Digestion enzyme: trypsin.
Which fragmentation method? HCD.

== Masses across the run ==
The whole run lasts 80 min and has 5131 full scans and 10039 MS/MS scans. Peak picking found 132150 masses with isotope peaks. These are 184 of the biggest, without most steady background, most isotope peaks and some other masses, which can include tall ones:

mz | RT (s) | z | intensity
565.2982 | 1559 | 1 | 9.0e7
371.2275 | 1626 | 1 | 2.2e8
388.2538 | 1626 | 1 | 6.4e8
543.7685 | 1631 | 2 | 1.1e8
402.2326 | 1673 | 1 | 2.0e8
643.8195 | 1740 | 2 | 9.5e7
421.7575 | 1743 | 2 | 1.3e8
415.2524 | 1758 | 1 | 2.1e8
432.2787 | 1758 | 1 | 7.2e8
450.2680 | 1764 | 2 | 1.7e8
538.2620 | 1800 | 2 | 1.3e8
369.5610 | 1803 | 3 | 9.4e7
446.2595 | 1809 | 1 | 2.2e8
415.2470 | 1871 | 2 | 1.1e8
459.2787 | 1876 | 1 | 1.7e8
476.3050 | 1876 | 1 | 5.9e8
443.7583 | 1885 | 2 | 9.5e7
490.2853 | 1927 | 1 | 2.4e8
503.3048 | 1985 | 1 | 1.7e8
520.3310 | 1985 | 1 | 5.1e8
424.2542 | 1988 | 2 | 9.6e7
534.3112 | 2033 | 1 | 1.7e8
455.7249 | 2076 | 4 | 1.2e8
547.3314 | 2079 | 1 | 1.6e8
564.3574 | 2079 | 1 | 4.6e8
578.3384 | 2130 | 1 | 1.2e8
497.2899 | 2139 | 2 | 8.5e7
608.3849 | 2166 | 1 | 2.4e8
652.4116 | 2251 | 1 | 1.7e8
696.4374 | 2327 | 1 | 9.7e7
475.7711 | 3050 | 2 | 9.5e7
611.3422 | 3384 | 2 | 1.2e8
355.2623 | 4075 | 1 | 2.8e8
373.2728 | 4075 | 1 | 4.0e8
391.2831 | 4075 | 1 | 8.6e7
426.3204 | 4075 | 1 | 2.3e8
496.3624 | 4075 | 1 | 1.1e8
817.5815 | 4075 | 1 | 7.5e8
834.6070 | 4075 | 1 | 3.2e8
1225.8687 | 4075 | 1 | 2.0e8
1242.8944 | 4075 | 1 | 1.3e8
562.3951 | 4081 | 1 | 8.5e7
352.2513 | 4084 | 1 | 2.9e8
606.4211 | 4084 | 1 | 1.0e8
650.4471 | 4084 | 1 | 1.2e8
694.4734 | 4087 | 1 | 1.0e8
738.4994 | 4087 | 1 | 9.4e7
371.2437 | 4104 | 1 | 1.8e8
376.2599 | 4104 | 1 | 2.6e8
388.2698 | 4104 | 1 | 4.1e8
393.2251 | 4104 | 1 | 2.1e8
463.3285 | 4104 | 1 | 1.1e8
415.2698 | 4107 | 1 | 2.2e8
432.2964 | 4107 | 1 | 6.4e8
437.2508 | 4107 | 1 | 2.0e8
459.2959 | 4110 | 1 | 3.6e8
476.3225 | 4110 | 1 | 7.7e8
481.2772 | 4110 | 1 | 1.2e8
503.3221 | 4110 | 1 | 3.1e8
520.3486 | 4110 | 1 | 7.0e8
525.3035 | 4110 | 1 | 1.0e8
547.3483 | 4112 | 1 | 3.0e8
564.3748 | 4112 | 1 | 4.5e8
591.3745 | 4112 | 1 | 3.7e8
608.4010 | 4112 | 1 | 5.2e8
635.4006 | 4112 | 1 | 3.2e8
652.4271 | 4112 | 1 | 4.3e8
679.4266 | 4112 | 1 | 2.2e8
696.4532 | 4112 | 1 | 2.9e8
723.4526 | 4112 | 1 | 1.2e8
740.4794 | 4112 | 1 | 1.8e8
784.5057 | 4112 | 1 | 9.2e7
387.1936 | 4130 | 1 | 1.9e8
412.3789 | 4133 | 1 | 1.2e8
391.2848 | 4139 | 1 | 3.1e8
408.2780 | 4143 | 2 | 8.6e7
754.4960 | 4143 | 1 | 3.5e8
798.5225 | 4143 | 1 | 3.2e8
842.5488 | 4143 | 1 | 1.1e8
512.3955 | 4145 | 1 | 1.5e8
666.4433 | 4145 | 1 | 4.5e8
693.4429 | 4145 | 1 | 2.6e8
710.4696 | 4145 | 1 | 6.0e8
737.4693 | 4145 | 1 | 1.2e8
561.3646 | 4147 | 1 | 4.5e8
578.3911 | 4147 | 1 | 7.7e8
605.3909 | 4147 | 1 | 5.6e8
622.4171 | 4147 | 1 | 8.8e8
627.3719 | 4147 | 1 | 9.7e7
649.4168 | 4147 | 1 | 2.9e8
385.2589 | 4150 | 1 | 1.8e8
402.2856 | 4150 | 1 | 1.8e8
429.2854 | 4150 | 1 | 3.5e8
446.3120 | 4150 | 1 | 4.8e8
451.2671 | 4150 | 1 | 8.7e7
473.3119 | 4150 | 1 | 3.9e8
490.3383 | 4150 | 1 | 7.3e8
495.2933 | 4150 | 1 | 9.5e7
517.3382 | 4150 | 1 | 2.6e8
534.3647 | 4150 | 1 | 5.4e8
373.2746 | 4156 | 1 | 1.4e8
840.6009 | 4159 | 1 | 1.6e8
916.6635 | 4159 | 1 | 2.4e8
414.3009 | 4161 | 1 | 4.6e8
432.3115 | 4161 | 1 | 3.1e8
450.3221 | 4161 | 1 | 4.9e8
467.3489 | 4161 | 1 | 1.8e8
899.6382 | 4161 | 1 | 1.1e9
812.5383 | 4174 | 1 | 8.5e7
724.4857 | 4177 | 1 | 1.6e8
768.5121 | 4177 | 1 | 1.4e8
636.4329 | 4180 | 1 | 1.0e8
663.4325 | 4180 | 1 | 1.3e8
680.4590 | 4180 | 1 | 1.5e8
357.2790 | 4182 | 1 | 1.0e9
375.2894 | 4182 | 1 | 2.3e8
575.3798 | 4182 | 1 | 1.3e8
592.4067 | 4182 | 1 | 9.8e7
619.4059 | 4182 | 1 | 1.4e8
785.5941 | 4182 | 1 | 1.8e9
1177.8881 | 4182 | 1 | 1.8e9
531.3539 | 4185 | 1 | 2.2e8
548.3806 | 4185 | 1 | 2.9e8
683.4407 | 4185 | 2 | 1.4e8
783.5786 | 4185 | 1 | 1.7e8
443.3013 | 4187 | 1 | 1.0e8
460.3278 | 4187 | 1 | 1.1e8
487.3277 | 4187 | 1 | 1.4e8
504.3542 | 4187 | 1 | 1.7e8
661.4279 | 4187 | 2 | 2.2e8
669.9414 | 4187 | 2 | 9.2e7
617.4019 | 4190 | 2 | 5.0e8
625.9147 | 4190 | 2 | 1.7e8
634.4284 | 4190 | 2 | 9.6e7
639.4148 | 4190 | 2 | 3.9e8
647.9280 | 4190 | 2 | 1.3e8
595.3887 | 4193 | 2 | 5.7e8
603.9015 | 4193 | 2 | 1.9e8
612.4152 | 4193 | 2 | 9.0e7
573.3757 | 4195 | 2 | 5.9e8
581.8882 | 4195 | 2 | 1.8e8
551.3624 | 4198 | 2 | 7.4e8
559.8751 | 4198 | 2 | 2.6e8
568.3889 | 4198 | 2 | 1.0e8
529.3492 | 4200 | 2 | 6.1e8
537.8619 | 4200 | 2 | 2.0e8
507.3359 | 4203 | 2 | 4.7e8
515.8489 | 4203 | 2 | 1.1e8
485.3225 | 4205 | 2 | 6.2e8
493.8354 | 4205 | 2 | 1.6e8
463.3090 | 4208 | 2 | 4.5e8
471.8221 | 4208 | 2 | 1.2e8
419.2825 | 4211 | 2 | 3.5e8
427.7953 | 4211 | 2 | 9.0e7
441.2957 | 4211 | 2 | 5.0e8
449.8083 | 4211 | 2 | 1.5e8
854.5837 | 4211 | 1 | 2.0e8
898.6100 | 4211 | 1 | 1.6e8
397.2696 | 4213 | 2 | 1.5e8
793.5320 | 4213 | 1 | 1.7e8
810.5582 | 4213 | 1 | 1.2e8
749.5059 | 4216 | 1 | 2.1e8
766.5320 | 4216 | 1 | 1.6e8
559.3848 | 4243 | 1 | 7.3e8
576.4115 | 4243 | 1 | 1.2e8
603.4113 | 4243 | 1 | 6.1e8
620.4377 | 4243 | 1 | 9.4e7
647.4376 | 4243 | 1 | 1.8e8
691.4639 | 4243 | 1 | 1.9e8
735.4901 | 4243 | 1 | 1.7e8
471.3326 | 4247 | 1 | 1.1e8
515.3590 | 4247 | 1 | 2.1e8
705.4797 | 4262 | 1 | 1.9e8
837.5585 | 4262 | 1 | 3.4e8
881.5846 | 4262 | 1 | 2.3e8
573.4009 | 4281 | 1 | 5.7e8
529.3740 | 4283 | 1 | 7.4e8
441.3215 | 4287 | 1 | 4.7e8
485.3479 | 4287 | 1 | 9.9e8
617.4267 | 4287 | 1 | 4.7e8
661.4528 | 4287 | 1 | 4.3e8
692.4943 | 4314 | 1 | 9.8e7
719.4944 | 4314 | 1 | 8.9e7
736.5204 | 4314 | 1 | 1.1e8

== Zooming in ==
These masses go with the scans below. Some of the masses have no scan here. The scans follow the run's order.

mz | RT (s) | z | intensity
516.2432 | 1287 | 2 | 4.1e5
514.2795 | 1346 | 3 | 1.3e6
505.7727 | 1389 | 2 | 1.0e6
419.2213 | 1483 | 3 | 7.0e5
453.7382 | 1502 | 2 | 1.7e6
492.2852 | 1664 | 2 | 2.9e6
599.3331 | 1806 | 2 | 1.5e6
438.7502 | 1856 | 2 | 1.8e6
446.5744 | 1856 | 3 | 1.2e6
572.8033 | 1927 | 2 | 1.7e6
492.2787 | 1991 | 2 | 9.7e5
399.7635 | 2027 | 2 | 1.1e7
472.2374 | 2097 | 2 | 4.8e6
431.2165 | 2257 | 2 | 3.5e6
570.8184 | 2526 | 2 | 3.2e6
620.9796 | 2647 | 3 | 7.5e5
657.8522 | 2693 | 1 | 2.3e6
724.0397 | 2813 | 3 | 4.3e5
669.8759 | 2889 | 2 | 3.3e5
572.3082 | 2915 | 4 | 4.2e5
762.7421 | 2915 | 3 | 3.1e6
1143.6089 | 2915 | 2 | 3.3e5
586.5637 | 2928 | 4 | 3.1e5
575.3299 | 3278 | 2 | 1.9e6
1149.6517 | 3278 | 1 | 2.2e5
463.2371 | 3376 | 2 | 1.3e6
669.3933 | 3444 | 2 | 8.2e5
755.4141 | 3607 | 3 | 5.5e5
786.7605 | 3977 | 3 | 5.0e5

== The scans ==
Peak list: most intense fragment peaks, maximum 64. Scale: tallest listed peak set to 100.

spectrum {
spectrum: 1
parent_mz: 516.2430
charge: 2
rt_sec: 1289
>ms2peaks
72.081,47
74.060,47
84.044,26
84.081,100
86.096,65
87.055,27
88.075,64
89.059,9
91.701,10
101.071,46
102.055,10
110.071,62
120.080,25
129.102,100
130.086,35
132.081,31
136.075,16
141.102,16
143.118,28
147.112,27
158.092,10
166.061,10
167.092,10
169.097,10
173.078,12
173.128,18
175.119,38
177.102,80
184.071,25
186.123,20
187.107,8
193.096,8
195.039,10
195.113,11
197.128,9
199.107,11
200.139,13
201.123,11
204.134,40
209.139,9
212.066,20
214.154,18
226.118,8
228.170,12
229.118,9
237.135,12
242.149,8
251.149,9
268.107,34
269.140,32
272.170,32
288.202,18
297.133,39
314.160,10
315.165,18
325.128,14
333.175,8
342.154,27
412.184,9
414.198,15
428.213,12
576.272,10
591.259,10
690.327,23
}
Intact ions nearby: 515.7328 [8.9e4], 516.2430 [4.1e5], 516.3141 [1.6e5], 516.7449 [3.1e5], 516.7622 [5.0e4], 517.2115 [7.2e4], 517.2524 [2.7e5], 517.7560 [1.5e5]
Candidate: [Carbamidomethyl]-FHVEEEGK
ID confidence: 70%
Alternative assignments: something else, probability 30%
Ion assignments: 72.081 Imm-V | 84.044 Imm-E-H2O | 84.081 Imm-K-NH3 | 102.055 Imm-E | 110.071 Imm-H | 120.080 Imm-F | 129.102 y1-H2O | 130.086 y1-NH3 | 147.112 y1 | 177.102 a1 | 186.123 y2-H2O | 187.107 y2-NH3 | 204.134 y2 | 314.160 a2 | 315.165 y3-H2O | 333.175 y3 | 342.154 b2 | 414.198 y7++ | 591.259 y5 | 690.327 y6

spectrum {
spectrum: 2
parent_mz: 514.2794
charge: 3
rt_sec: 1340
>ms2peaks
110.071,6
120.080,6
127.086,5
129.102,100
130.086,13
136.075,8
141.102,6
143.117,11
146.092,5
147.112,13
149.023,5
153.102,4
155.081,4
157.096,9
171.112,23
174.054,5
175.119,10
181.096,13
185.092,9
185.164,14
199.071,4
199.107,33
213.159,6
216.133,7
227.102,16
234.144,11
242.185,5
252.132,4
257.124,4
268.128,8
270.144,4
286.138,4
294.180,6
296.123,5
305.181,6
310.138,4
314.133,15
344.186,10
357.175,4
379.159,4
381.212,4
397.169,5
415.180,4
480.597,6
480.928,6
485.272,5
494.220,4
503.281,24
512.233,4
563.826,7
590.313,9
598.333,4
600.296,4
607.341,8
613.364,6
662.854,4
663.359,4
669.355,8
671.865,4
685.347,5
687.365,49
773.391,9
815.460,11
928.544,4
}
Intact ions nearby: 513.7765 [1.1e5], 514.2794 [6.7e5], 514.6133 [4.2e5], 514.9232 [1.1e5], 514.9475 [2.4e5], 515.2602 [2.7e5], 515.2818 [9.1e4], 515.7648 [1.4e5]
Candidate: TPESPTIKPSPTASK
ID confidence: 99%
Ion assignments: 129.102 y1-H2O | 130.086 y1-NH3 | 147.112 y1 | 157.096 internal SP-CO | 171.112 a2 | 181.096 b2-H2O | 185.092 internal SP | 199.107 b2 | 216.133 y2-H2O | 227.102 internal PE | 234.144 y2 | 242.185 internal IK | 252.132 internal PTA-H2O | 268.128 internal SPT-H2O | 270.144 internal PTA | 286.138 internal SPT | 296.123 internal PES-H2O | 305.181 y3 | 310.138 b3-H2O | 314.133 internal PES | 344.186 y7++ | 357.175 internal SPTA | 397.169 b4-H2O | 415.180 b4 | 480.597 y14+++ | 480.928 y14+++ 13C | 485.272 y5-H2O | 494.220 b5-H2O | 503.281 y5 | 512.233 b5 | 563.826 y11++ | 590.313 y6 | 598.333 y12-H2O++ | 607.341 y12++ | 662.854 y13-H2O++ | 663.359 y13-H2O++ 13C | 669.355 y7-H2O | 671.865 y13++ | 687.365 y7 | 815.460 y8 | 928.544 y9

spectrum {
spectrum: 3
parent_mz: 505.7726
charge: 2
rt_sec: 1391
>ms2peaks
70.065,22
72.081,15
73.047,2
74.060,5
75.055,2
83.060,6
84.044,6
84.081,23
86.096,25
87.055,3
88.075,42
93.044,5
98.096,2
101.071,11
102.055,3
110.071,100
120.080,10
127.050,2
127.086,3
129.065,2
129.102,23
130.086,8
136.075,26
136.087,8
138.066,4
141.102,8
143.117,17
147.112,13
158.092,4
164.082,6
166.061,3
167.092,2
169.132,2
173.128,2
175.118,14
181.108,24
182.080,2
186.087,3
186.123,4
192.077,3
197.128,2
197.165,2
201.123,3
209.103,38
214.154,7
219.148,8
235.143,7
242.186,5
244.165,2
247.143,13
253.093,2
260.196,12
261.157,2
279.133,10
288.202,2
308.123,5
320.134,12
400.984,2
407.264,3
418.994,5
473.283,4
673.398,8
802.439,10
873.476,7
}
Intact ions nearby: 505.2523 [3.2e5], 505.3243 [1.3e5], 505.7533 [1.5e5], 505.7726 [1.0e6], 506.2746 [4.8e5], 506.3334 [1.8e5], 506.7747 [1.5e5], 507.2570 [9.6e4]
Candidate: HAESIANIR
ID confidence: 99%
Ion assignments: 84.044 Imm-E-H2O | 86.096 Imm-L/I | 87.055 Imm-N | 102.055 Imm-E | 110.071 Imm-H | 158.092 y1-NH3 | 175.118 y1 | 181.108 a2 | 209.103 b2 | 288.202 y2 | 320.134 b3-H2O | 473.283 y4 | 673.398 y6 | 802.439 y7 | 873.476 y8

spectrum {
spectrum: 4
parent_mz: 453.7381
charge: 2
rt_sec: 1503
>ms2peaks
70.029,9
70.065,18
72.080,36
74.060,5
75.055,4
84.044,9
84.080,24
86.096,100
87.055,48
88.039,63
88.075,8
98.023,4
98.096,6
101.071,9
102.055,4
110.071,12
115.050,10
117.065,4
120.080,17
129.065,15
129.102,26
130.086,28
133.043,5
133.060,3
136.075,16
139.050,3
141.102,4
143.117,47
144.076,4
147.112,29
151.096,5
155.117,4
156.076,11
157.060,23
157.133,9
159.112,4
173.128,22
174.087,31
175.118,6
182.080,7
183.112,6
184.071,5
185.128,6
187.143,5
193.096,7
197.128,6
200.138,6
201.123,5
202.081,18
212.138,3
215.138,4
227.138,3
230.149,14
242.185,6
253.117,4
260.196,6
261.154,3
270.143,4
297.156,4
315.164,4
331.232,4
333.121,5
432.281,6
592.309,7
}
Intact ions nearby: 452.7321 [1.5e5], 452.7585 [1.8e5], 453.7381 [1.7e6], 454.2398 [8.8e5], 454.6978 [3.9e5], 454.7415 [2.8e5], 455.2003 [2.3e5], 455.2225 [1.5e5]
Candidate: NSLC[Carbamidomethyl]TAIK
ID confidence: 99%
Ion assignments: 74.060 Imm-T | 84.080 Imm-K-NH3 | 86.096 Imm-L/I | 87.055 a1 | 129.102 y1-H2O | 130.086 y1-NH3 | 133.043 Imm-C(cam) | 147.112 y1 | 174.087 a2 | 184.071 b2-H2O | 202.081 b2 | 242.185 y2-H2O | 260.196 y2 | 297.156 b3-H2O | 315.164 b3 | 331.232 y3 | 333.121 internal C[Carbamidomethyl]TA | 432.281 y4 | 592.309 y5

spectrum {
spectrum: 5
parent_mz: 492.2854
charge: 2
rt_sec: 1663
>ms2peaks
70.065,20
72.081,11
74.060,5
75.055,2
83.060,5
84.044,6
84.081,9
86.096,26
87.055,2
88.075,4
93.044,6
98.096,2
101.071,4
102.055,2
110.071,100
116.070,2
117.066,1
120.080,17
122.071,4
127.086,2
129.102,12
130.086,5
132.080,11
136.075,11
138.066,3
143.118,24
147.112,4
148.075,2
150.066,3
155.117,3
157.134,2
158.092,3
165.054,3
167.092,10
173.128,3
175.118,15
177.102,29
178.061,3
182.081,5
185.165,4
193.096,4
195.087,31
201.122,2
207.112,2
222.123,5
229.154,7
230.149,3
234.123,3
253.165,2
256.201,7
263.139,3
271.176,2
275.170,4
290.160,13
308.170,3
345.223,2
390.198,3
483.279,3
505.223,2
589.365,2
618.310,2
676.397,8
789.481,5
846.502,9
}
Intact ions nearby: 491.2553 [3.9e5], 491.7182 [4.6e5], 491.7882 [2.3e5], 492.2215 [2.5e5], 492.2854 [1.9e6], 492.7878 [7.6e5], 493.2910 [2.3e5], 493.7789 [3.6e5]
Candidate: HGLSSTLLR
ID confidence: 99%
Ion assignments: 74.060 Imm-T | 86.096 Imm-L/I | 110.071 Imm-H | 158.092 y1-NH3 | 167.092 a2 | 173.128 internal LS-CO | 175.118 y1 | 195.087 b2 | 201.122 internal LS | 271.176 y2-NH3 | 290.160 b3-H2O | 308.170 b3 | 483.279 p-H2O++ | 589.365 y5 | 676.397 y6 | 789.481 y7 | 846.502 y8

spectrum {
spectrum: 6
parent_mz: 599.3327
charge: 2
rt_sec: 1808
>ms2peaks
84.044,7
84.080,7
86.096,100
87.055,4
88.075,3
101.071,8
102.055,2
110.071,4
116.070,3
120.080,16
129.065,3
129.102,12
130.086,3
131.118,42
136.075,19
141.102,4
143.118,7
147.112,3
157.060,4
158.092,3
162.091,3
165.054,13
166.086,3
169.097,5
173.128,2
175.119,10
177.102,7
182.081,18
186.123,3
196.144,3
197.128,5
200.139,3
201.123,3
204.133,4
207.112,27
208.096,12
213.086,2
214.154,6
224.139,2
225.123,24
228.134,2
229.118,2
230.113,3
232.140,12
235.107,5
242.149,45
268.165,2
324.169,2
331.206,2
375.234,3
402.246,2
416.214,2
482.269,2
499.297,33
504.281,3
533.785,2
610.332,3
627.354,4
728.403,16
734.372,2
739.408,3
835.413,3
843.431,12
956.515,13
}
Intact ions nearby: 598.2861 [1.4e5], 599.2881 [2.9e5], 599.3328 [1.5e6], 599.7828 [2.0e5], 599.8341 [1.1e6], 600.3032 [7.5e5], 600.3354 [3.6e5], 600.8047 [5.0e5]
Candidate: LQLDTQPAVGR
ID confidence: 99%
Ion assignments: 84.044 Imm-Q-NH3 | 86.096 Imm-L/I | 101.071 Imm-Q | 141.102 internal PA-CO | 158.092 y1-NH3 | 169.097 internal PA | 175.119 y1 | 201.123 internal LD-CO | 214.154 a2 | 224.139 b2-H2O | 225.123 b2-NH3 | 228.134 internal AVG | 229.118 internal LD | 230.113 internal TQ | 232.140 y2 | 242.149 b2 | 268.165 internal PAV | 331.206 y3 | 402.246 y4 | 482.269 y5-NH3 | 499.297 y5 | 533.785 y10-H2O++ | 610.332 y6-NH3 | 627.354 y6 | 728.403 y7 | 843.431 y8 | 956.515 y9

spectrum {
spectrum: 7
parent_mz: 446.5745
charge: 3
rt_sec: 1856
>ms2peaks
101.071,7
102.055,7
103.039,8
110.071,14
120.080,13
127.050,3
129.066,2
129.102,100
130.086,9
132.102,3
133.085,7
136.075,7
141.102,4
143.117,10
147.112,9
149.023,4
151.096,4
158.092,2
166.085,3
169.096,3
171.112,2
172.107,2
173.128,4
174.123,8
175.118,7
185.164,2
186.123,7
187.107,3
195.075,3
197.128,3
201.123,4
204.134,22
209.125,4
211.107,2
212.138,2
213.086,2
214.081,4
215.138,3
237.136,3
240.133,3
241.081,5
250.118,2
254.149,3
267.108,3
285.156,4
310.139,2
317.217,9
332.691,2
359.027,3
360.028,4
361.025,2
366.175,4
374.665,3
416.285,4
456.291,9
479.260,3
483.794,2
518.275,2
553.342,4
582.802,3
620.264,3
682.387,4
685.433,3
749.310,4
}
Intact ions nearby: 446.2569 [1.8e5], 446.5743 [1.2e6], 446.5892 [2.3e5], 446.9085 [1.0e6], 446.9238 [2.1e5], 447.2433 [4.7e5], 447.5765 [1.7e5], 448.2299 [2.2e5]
Candidate: [Carbamidomethyl]-VQEEIEHVIGK
ID confidence: 75%
Alternative assignments: something else, probability 25%
Ion assignments: 101.071 Imm-Q | 102.055 Imm-E | 110.071 Imm-H | 129.102 a1 | 130.086 y1-NH3 | 143.117 internal IG-CO | 147.112 y1 | 171.112 internal IG | 186.123 y2-H2O | 187.107 y2-NH3 | 204.134 y2 | 237.136 internal HV | 267.108 internal EH | 285.156 b2 | 317.217 y3 | 332.691 y6-H2O++ | 366.175 internal EHV | 416.285 y4 | 479.260 internal IEHV | 518.275 y9-H2O++ | 553.342 y5 | 582.802 y10-NH3++ | 682.387 y6

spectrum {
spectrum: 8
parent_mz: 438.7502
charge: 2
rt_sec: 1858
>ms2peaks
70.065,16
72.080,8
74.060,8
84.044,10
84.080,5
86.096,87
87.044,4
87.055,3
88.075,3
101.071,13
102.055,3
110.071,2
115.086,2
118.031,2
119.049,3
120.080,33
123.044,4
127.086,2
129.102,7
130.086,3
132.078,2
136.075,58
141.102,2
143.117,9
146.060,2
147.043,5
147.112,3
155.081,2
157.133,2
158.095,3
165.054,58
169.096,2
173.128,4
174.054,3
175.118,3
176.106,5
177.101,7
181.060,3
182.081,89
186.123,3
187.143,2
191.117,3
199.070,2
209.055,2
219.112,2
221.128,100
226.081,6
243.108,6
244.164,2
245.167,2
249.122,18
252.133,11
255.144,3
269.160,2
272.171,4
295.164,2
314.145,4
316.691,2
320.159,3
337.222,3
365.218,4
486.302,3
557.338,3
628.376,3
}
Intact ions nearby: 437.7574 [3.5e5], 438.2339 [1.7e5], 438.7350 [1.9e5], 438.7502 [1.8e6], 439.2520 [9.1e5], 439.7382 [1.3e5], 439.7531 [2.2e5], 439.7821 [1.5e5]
Candidate: TFAATIPR
ID confidence: 50%
Alternative assignments: something else, probability 50%
Ion assignments: 70.065 Imm-P | 74.060 a1 | 86.096 Imm-L/I | 120.080 Imm-F | 175.118 y1 | 191.117 internal FA-CO | 219.112 internal FA | 221.128 a2 | 249.122 b2 | 255.144 y2-NH3 | 272.171 y2 | 320.159 b3 | 486.302 y4 | 557.338 y5 | 628.376 y6

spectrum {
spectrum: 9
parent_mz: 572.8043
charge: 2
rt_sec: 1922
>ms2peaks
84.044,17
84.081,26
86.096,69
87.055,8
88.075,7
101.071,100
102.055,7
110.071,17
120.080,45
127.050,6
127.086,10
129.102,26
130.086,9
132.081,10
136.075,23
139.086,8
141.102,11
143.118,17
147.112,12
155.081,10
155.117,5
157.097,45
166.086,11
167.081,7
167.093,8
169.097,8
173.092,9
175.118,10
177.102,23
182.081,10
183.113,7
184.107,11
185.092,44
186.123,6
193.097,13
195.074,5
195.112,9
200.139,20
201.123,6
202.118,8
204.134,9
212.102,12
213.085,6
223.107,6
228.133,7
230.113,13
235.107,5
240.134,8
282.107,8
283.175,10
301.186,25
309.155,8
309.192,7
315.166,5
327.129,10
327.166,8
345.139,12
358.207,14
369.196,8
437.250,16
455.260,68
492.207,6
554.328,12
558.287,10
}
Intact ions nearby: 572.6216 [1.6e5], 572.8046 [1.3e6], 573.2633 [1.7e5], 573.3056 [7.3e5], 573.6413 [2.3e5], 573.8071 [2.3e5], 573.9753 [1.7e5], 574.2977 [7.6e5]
Candidate: [Carbamidomethyl]-ATDFVVPGPGK
ID confidence: 70%
Alternative assignments: something else, probability 30%
Ion assignments: 84.081 Imm-K-NH3 | 101.071 a1 | 120.080 Imm-F | 129.102 y1-H2O | 130.086 y1-NH3 | 147.112 y1 | 186.123 y2-H2O | 202.118 a2 | 204.134 y2 | 212.102 b2-H2O | 228.133 y5++ | 230.113 b2 | 283.175 y3-H2O | 301.186 y3 | 309.155 internal PGPG | 327.129 b3-H2O | 345.139 b3 | 358.207 y4 | 455.260 y5 | 492.207 b4 | 554.328 y6

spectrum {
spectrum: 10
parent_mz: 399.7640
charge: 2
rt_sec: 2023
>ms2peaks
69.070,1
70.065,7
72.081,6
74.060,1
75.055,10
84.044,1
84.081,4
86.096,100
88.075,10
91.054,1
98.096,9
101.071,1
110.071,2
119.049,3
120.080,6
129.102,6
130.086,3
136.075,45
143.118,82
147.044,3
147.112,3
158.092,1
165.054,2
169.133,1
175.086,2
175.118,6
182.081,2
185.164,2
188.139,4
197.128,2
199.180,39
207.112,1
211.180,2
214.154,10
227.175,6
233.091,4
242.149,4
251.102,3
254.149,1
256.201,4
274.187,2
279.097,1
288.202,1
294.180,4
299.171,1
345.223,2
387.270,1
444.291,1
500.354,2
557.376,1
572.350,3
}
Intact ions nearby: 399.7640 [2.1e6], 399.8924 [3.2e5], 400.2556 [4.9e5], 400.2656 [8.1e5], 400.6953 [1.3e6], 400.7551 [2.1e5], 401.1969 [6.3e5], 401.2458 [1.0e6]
Candidate: [Carbamidomethyl]-IAIVLGR
ID confidence: 15%
Alternative assignments: [Carbamidomethyl]-LALVLGR, probability 15%; something else, probability 70%
Mass alone cannot separate the I and L versions.
Ion assignments for the leading candidate: 72.081 Imm-V | 86.096 Imm-L/I | 143.118 a1 | 158.092 y1-NH3 | 175.118 y1 | 214.154 a2 | 242.149 b2 | 345.223 y3 | 444.291 y4 | 557.376 y5

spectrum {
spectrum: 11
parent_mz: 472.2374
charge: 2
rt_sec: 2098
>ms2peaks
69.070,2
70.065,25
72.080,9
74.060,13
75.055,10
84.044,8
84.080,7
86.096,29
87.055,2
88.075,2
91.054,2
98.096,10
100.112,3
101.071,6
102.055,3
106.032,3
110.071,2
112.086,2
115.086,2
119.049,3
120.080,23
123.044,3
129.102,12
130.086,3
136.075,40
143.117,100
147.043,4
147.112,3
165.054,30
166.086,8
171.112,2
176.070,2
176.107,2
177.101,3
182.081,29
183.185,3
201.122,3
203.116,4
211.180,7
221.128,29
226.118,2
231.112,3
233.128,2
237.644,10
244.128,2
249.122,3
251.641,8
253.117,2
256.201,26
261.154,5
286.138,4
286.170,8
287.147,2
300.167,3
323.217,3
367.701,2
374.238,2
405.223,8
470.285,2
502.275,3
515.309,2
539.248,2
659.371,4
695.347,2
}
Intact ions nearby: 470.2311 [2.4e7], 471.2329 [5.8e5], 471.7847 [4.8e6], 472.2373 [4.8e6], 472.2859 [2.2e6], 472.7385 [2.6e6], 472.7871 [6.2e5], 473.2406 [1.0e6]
Candidate: TFRPPYY
ID confidence: 55%
Alternative assignments: something else, probability 45%
Ion assignments: 70.065 Imm-P | 74.060 a1 | 112.086 Imm-R-NH3 | 120.080 Imm-F | 136.075 Imm-Y | 182.081 y1 | 221.128 a2 | 231.112 b2-H2O | 249.122 b2 | 251.641 b4++ | 300.167 b5++ | 405.223 b3 | 502.275 b4 | 539.248 y4 | 695.347 y5

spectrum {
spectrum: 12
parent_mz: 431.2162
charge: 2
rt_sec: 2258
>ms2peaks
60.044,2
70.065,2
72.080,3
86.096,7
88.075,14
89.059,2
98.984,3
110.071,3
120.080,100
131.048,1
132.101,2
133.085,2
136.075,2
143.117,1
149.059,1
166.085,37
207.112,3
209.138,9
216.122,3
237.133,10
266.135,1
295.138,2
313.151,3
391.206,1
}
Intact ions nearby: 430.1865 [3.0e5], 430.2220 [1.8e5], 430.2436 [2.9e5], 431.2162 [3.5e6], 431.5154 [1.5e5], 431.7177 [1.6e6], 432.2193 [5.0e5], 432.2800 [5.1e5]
Candidate: HVPGASFF
ID confidence: 95%
Ion assignments: 60.044 Imm-S | 70.065 Imm-P | 72.080 Imm-V | 110.071 Imm-H | 120.080 Imm-F | 166.085 y1 | 209.138 a2 | 237.133 b2 | 266.135 b6-H2O++ | 313.151 y2 | 391.206 b4

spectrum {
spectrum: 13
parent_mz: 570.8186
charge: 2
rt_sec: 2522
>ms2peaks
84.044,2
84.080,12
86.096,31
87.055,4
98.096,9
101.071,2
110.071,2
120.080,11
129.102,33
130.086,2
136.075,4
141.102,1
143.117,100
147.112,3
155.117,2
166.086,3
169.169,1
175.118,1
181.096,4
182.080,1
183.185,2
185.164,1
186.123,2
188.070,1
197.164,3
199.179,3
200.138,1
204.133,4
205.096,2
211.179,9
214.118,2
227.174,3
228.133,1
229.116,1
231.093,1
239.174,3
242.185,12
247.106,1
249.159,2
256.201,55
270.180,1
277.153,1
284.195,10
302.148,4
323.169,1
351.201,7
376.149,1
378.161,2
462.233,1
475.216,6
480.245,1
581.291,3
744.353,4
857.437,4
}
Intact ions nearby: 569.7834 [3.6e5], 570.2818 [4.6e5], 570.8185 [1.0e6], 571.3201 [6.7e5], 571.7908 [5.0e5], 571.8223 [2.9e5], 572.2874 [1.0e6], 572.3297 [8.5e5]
Candidate: [Carbamidomethyl]-LLIYTEFGK
ID confidence: 75%
Alternative assignments: something else, probability 25%
Ion assignments: 84.044 Imm-E-H2O | 84.080 Imm-K-NH3 | 86.096 Imm-L/I | 120.080 Imm-F | 129.102 y1-H2O | 130.086 y1-NH3 | 136.075 Imm-Y | 143.117 a1 | 147.112 y1 | 186.123 y2-H2O | 199.179 internal LI-CO | 204.133 y2 | 205.096 internal FG | 227.174 internal LI | 249.159 internal IY-CO | 256.201 a2 | 277.153 internal IY | 284.195 b2 | 351.201 y3 | 378.161 internal TEF | 462.233 y4-H2O | 480.245 y4 | 581.291 y5 | 744.353 y6 | 857.437 y7

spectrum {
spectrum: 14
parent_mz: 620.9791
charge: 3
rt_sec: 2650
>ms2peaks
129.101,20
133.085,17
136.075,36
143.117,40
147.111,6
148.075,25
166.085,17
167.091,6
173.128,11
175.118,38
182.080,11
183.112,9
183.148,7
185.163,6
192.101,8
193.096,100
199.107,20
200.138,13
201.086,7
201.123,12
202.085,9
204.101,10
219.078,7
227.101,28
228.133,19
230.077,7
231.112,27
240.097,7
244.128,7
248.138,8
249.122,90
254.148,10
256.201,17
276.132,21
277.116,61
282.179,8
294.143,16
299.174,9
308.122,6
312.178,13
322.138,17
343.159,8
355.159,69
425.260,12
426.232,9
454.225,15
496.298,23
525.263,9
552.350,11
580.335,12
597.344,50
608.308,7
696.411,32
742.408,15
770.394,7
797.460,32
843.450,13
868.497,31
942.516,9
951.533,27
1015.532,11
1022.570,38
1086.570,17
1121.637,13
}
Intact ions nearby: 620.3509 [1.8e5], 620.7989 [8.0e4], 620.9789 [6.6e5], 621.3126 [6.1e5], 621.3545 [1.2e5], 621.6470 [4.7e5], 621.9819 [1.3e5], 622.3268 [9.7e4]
Candidate: [Carbamidomethyl]-YTPEQVAM[Oxidation]ATVTALHR
ID confidence: 70%
Alternative assignments: something else, probability 30%
Ion assignments: 136.075 Imm-Y | 175.118 y1 | 193.096 a1 | 294.143 a2 | 299.174 y5++ | 312.178 y2 | 322.138 b2 | 355.159 internal PEQ | 425.260 y3 | 454.225 internal PEQV | 496.298 y4 | 525.263 internal PEQVA | 597.344 y5 | 696.411 y6 | 770.394 y14++ | 797.460 y7 | 868.497 y8 | 951.533 y9-CH4SO | 1015.532 y9 | 1022.570 y10-CH4SO | 1086.570 y10 | 1121.637 y11-CH4SO

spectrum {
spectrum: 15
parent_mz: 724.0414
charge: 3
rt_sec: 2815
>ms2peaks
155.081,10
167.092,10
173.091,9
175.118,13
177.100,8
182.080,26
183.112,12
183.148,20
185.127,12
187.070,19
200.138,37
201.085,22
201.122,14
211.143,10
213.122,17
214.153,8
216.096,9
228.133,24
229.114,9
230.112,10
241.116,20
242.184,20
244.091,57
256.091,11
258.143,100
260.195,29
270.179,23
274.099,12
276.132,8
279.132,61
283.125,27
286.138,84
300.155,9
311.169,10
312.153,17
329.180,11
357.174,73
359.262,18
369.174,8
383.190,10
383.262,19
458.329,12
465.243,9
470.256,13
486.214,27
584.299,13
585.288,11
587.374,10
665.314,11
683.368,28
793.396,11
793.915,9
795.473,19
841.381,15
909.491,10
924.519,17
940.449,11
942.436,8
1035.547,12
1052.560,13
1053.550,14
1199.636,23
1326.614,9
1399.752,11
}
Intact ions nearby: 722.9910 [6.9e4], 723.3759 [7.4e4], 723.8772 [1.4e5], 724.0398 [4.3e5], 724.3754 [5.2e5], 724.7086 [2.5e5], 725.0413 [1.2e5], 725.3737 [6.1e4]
Candidate: [Carbamidomethyl]-VEAEVGESLFQEAHEVVLK
ID confidence: 75%
Alternative assignments: something else, probability 25%
Ion assignments: 242.184 y2-H2O | 256.091 internal GES-H2O | 258.143 a2 | 260.195 y2 | 274.099 internal GES | 286.138 b2 | 300.155 internal AEV | 329.180 a3 | 357.174 b3 | 359.262 y3 | 458.329 y4 | 465.243 internal HEVV | 486.214 b4 | 585.288 b5 | 587.374 y5 | 793.396 y14++ | 795.473 y7 | 924.519 y8 | 1035.547 y9-NH3 | 1052.560 y9 | 1199.636 y10 | 1399.752 y12

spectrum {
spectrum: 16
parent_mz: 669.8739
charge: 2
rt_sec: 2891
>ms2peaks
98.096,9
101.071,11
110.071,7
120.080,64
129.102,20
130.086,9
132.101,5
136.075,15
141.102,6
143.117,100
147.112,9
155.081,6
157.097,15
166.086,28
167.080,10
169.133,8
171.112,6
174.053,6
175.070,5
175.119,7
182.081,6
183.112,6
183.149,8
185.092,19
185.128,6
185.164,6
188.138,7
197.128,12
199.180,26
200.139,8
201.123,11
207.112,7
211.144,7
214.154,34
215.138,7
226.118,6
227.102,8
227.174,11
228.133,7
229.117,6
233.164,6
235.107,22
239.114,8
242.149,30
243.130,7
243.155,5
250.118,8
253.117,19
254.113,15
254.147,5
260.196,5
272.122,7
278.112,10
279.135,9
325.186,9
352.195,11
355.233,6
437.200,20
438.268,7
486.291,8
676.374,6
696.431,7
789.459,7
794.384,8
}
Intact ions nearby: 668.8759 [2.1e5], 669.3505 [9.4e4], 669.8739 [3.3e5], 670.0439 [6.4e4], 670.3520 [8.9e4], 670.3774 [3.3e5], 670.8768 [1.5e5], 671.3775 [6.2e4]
Candidate: THLPVQLLPSSF
ID confidence: 99%
Ion assignments: 101.071 Imm-Q | 110.071 Imm-H | 120.080 Imm-F | 166.086 y1 | 235.107 y2-H2O | 239.114 b2 | 253.117 y2 | 254.113 internal PSS-H2O | 272.122 internal PSS | 325.186 internal PVQ | 352.195 b3 | 355.233 internal QLL | 437.200 y4 | 438.268 internal LPVQ | 676.374 b6 | 789.459 b7

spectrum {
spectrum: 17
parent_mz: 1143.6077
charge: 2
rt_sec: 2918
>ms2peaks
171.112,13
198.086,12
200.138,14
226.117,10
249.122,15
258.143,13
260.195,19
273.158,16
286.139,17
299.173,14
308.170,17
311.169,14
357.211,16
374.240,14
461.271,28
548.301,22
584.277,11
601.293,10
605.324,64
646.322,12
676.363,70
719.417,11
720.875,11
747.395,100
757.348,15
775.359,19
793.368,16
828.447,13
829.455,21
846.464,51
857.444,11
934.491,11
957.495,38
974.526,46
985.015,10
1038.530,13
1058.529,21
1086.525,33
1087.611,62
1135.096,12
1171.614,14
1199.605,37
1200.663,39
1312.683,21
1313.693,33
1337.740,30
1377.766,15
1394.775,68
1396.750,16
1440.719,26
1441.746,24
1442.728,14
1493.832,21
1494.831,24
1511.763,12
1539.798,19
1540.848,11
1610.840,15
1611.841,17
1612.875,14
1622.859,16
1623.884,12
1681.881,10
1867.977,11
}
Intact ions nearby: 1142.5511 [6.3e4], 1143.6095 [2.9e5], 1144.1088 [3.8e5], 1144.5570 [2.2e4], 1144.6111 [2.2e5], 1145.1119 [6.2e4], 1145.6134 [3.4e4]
Candidate: VAFTGSTEVGHLIQVAAGSSNLK
ID confidence: 99%
Ion assignments: 171.112 b2 | 249.122 internal FT | 260.195 y2 | 286.139 internal EVG | 299.173 internal QVA | 308.170 internal GHL | 357.211 y3-NH3 | 374.240 y3 | 461.271 y4 | 548.301 y5 | 605.324 y6 | 646.322 b7-H2O | 676.363 y7 | 720.875 b14++ | 747.395 y8 | 775.359 b8-H2O | 793.368 b8 | 828.447 y9-H2O | 846.464 y9 | 934.491 y19++ | 957.495 y10-NH3 | 974.526 y10 | 985.015 y20++ | 1058.529 a11 | 1086.525 b11 | 1087.611 y11 | 1135.096 p-NH3++ | 1199.605 b12 | 1312.683 b13 | 1313.693 b13 13C | 1337.740 y13 | 1394.775 y14 | 1493.832 y15 | 1494.831 y15 13C | 1539.798 b15 | 1610.840 b16 | 1611.841 b16 13C | 1622.859 y16 | 1681.881 b17 | 1867.977 y19

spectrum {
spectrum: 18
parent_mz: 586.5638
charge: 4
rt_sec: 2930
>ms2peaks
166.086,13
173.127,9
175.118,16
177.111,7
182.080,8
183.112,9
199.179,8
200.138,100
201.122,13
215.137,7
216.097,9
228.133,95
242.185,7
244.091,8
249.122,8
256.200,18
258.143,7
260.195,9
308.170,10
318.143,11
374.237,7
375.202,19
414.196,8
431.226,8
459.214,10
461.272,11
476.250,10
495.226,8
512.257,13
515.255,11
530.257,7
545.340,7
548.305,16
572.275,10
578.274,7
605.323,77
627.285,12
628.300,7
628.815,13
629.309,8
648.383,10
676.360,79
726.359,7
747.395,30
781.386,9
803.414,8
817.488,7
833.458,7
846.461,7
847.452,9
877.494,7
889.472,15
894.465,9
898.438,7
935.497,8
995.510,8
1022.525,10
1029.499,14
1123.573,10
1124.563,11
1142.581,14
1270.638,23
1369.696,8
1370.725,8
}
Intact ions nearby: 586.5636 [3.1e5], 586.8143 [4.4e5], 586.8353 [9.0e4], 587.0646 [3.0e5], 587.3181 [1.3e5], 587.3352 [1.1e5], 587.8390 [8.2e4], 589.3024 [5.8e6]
Relative to scan 17, this peptide measures about 57.03 Da heavier. Recurring here: that scan's y2, y3, y4, y5, y6, y7, y8 and y9. Moved by the same mass: that scan's b2 to 228.133, b13 to 1369.696.
Candidate: [Carbamidomethyl]-VAFTGSTEVGHLIQVAAGSSNLK
ID confidence: 75%
Alternative assignments: something else, probability 25%
Ion assignments: 200.138 a2 | 216.097 internal AGS | 228.133 b2 | 242.185 y2-H2O | 249.122 internal FT | 260.195 y2 | 308.170 internal GHL | 374.237 y3 | 375.202 b3 | 461.272 y4 | 476.250 b4 | 515.255 b5-H2O | 548.305 y5 | 572.275 b11++ | 605.323 y6 | 628.815 b12++ | 676.360 y7 | 747.395 y8 | 846.461 y9 | 889.472 b18-H2O++ | 1369.696 b13

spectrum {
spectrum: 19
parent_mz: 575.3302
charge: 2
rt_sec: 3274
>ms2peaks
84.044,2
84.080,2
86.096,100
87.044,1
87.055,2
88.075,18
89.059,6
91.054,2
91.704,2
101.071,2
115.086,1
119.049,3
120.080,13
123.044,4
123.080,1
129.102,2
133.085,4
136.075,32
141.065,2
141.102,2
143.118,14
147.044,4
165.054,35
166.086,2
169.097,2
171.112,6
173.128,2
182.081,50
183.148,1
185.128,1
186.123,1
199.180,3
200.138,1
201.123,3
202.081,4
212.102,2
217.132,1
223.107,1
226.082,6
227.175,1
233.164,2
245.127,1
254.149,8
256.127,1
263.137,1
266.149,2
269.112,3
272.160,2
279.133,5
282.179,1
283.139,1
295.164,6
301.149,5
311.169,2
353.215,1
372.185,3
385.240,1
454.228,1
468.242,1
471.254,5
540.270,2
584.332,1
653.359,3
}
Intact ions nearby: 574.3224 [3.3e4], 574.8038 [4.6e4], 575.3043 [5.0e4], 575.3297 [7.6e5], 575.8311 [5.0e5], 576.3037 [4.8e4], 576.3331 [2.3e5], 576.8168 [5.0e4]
Candidate: AVSNVIASLIY
ID confidence: 99%
Ion assignments: 86.096 Imm-L/I | 87.055 Imm-N | 136.075 Imm-Y | 143.118 a2 | 171.112 b2 | 173.128 internal SL-CO | 182.081 y1 | 185.128 internal IA | 199.180 internal LI-CO | 201.123 internal SL | 202.081 internal SN | 227.175 internal LI | 254.149 internal IAS-H2O | 272.160 internal IAS | 283.139 internal VSN-H2O | 295.164 y2 | 301.149 internal VSN | 372.185 b4 | 454.228 b5-NH3 | 471.254 b5 | 584.332 b6

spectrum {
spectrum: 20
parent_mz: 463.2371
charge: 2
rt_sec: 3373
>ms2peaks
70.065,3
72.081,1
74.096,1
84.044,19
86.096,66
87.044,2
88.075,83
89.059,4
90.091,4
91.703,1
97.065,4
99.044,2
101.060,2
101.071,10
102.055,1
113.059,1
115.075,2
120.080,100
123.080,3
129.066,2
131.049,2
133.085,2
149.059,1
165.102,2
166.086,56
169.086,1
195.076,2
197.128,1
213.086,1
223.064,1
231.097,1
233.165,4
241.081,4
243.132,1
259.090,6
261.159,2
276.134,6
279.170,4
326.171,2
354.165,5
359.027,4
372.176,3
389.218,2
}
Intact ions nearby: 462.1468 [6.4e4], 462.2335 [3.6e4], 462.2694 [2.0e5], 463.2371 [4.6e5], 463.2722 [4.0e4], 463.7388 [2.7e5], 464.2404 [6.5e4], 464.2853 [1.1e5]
Candidate: EELFQLF
ID confidence: 75%
Alternative assignments: something else, probability 25%
Ion assignments: 84.044 Imm-E-H2O | 86.096 Imm-L/I | 101.071 Imm-Q | 102.055 a1 | 120.080 Imm-F | 166.086 y1 | 231.097 a2 | 241.081 b2-H2O | 243.132 internal EL | 259.090 b2 | 261.159 y2-H2O | 276.134 internal FQ | 279.170 y2 | 354.165 b3-H2O | 372.176 b3 | 389.218 y3-H2O

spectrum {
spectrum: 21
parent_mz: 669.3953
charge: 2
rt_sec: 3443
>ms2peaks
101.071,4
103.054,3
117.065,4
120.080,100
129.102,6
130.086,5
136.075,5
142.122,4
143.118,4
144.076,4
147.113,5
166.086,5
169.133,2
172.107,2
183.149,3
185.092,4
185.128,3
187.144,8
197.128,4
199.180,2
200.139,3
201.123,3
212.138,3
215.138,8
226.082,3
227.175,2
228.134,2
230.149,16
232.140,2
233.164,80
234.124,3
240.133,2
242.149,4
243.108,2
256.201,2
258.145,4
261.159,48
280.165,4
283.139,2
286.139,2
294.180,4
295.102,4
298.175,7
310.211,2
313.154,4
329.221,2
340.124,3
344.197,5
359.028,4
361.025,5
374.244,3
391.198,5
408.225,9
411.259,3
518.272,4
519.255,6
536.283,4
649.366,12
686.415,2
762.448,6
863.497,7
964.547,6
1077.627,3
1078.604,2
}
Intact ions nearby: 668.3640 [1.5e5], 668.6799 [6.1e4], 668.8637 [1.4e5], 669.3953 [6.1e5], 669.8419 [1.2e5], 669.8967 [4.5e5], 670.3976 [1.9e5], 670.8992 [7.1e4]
Candidate: LFLTTILQNFK
ID confidence: 99%
Ion assignments: 101.071 Imm-Q | 120.080 Imm-F | 129.102 y1-H2O | 130.086 y1-NH3 | 147.113 y1 | 187.144 internal LT-CO | 197.128 internal LT-H2O | 199.180 internal IL-CO | 215.138 internal LT | 227.175 internal IL | 233.164 a2 | 242.149 internal LQ | 243.108 internal QN | 261.159 b2 | 294.180 y2 | 374.244 b3 | 391.198 y3-NH3 | 408.225 y3 | 518.272 y4-H2O | 519.255 y4-NH3 | 536.283 y4 | 649.366 y5 | 762.448 y6 | 863.497 y7 | 964.547 y8 | 1077.627 y9

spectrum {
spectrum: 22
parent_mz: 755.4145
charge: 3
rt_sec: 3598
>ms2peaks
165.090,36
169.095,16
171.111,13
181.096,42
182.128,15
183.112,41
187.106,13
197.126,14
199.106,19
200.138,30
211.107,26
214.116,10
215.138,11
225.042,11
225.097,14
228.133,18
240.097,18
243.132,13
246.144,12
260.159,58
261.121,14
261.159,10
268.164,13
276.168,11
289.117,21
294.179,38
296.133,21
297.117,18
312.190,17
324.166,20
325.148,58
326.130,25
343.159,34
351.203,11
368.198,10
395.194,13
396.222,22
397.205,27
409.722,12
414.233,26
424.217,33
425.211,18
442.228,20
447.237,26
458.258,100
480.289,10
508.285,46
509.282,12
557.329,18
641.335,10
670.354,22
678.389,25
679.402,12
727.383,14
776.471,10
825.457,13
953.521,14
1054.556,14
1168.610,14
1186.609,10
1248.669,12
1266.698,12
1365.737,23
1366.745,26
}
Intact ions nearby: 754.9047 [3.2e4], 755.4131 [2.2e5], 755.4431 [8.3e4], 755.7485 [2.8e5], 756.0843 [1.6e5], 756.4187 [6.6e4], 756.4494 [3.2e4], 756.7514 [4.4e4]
Candidate: QVDVPTLTGAFGILASHVPTLQ
ID confidence: 90%
Ion assignments: 200.138 a2 | 211.107 b2-NH3 | 228.133 b2 | 243.132 y2-NH3 | 260.159 y2 | 294.179 internal PTL-H2O | 296.133 internal ASH | 312.190 internal PTL | 324.166 internal SHV | 325.148 b3-H2O | 326.130 b3-NH3 | 343.159 b3 | 414.233 a4 | 424.217 b4-H2O | 442.228 b4 | 458.258 y4 | 557.329 y5 | 1168.610 b12-H2O | 1186.609 b12

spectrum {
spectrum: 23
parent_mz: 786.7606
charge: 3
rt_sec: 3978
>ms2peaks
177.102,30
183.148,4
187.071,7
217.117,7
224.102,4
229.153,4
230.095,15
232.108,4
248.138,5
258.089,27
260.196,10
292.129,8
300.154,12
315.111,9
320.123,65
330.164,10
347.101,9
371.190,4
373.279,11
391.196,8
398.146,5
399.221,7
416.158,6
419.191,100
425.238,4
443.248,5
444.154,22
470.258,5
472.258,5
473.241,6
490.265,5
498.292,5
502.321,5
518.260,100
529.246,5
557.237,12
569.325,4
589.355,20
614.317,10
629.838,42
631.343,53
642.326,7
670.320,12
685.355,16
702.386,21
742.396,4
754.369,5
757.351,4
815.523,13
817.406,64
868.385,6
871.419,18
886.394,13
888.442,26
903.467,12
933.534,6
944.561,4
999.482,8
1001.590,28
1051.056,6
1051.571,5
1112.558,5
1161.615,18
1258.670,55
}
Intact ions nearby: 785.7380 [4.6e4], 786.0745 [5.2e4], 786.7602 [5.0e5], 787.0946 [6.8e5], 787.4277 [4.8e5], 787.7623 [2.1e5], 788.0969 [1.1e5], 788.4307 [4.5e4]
Candidate: [Carbamidomethyl]-FDVVLADALVPC[Carbamidomethyl]GELLSELLK
ID confidence: 75%
Alternative assignments: something else, probability 25%
Ion assignments: 177.102 a1 | 187.071 internal AD | 230.095 internal PC[Carbamidomethyl]-CO | 258.089 internal PC[Carbamidomethyl] | 260.196 y2 | 292.129 a2 | 300.154 internal LAD | 315.111 internal PC[Carbamidomethyl]G | 320.123 b2 | 330.164 internal LSE | 347.101 internal C[Carbamidomethyl]GE | 371.190 internal LADA | 373.279 y3 | 391.196 a3 | 399.221 internal VLAD | 419.191 b3 | 443.248 internal ELLS | 444.154 internal PC[Carbamidomethyl]GE | 490.265 a4 | 502.321 y4 | 518.260 b4 | 557.237 internal PC[Carbamidomethyl]GEL | 589.355 y5 | 629.838 y11++ | 631.343 b5 | 670.320 internal PC[Carbamidomethyl]GELL | 702.386 b6 | 815.523 y7 | 817.406 b7 | 888.442 b8 | 944.561 y8 | 1001.590 y9 | 1161.615 y10 | 1258.670 y11

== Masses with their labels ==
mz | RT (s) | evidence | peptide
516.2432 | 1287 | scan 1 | [Carbamidomethyl]-FHVEEEGK (uncertain)
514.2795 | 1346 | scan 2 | TPESPTIKPSPTASK
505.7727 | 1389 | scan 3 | HAESIANIR
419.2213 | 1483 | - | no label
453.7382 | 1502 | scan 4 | NSLC[Carbamidomethyl]TAIK
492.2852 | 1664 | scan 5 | HGLSSTLLR
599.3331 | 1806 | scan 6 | LQLDTQPAVGR
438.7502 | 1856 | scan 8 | TFAATIPR (only a guess)
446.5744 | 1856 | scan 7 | [Carbamidomethyl]-VQEEIEHVIGK (uncertain)
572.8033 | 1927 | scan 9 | [Carbamidomethyl]-ATDFVVPGPGK (uncertain)
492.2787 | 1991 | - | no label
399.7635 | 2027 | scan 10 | [Carbamidomethyl]-IAIVLGR (only a guess)
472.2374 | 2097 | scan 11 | TFRPPYY (uncertain)
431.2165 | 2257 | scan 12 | HVPGASFF
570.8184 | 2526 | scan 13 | [Carbamidomethyl]-LLIYTEFGK (uncertain)
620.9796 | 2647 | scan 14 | [Carbamidomethyl]-YTPEQVAM[Oxidation]ATVTALHR (uncertain)
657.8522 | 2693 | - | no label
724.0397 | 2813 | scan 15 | [Carbamidomethyl]-VEAEVGESLFQEAHEVVLK (uncertain)
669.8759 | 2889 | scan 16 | THLPVQLLPSSF
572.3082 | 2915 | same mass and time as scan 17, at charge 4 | VAFTGSTEVGHLIQVAAGSSNLK
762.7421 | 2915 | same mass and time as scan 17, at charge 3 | VAFTGSTEVGHLIQVAAGSSNLK
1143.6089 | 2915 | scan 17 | VAFTGSTEVGHLIQVAAGSSNLK
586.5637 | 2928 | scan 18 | [Carbamidomethyl]-VAFTGSTEVGHLIQVAAGSSNLK (uncertain)
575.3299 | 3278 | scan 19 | AVSNVIASLIY
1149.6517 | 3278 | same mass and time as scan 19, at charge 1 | AVSNVIASLIY
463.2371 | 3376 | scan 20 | EELFQLF (uncertain)
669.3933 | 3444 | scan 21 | LFLTTILQNFK
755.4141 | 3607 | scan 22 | QVDVPTLTGAFGILASHVPTLQ
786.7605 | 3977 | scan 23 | [Carbamidomethyl]-FDVVLADALVPC[Carbamidomethyl]GELLSELLK (uncertain)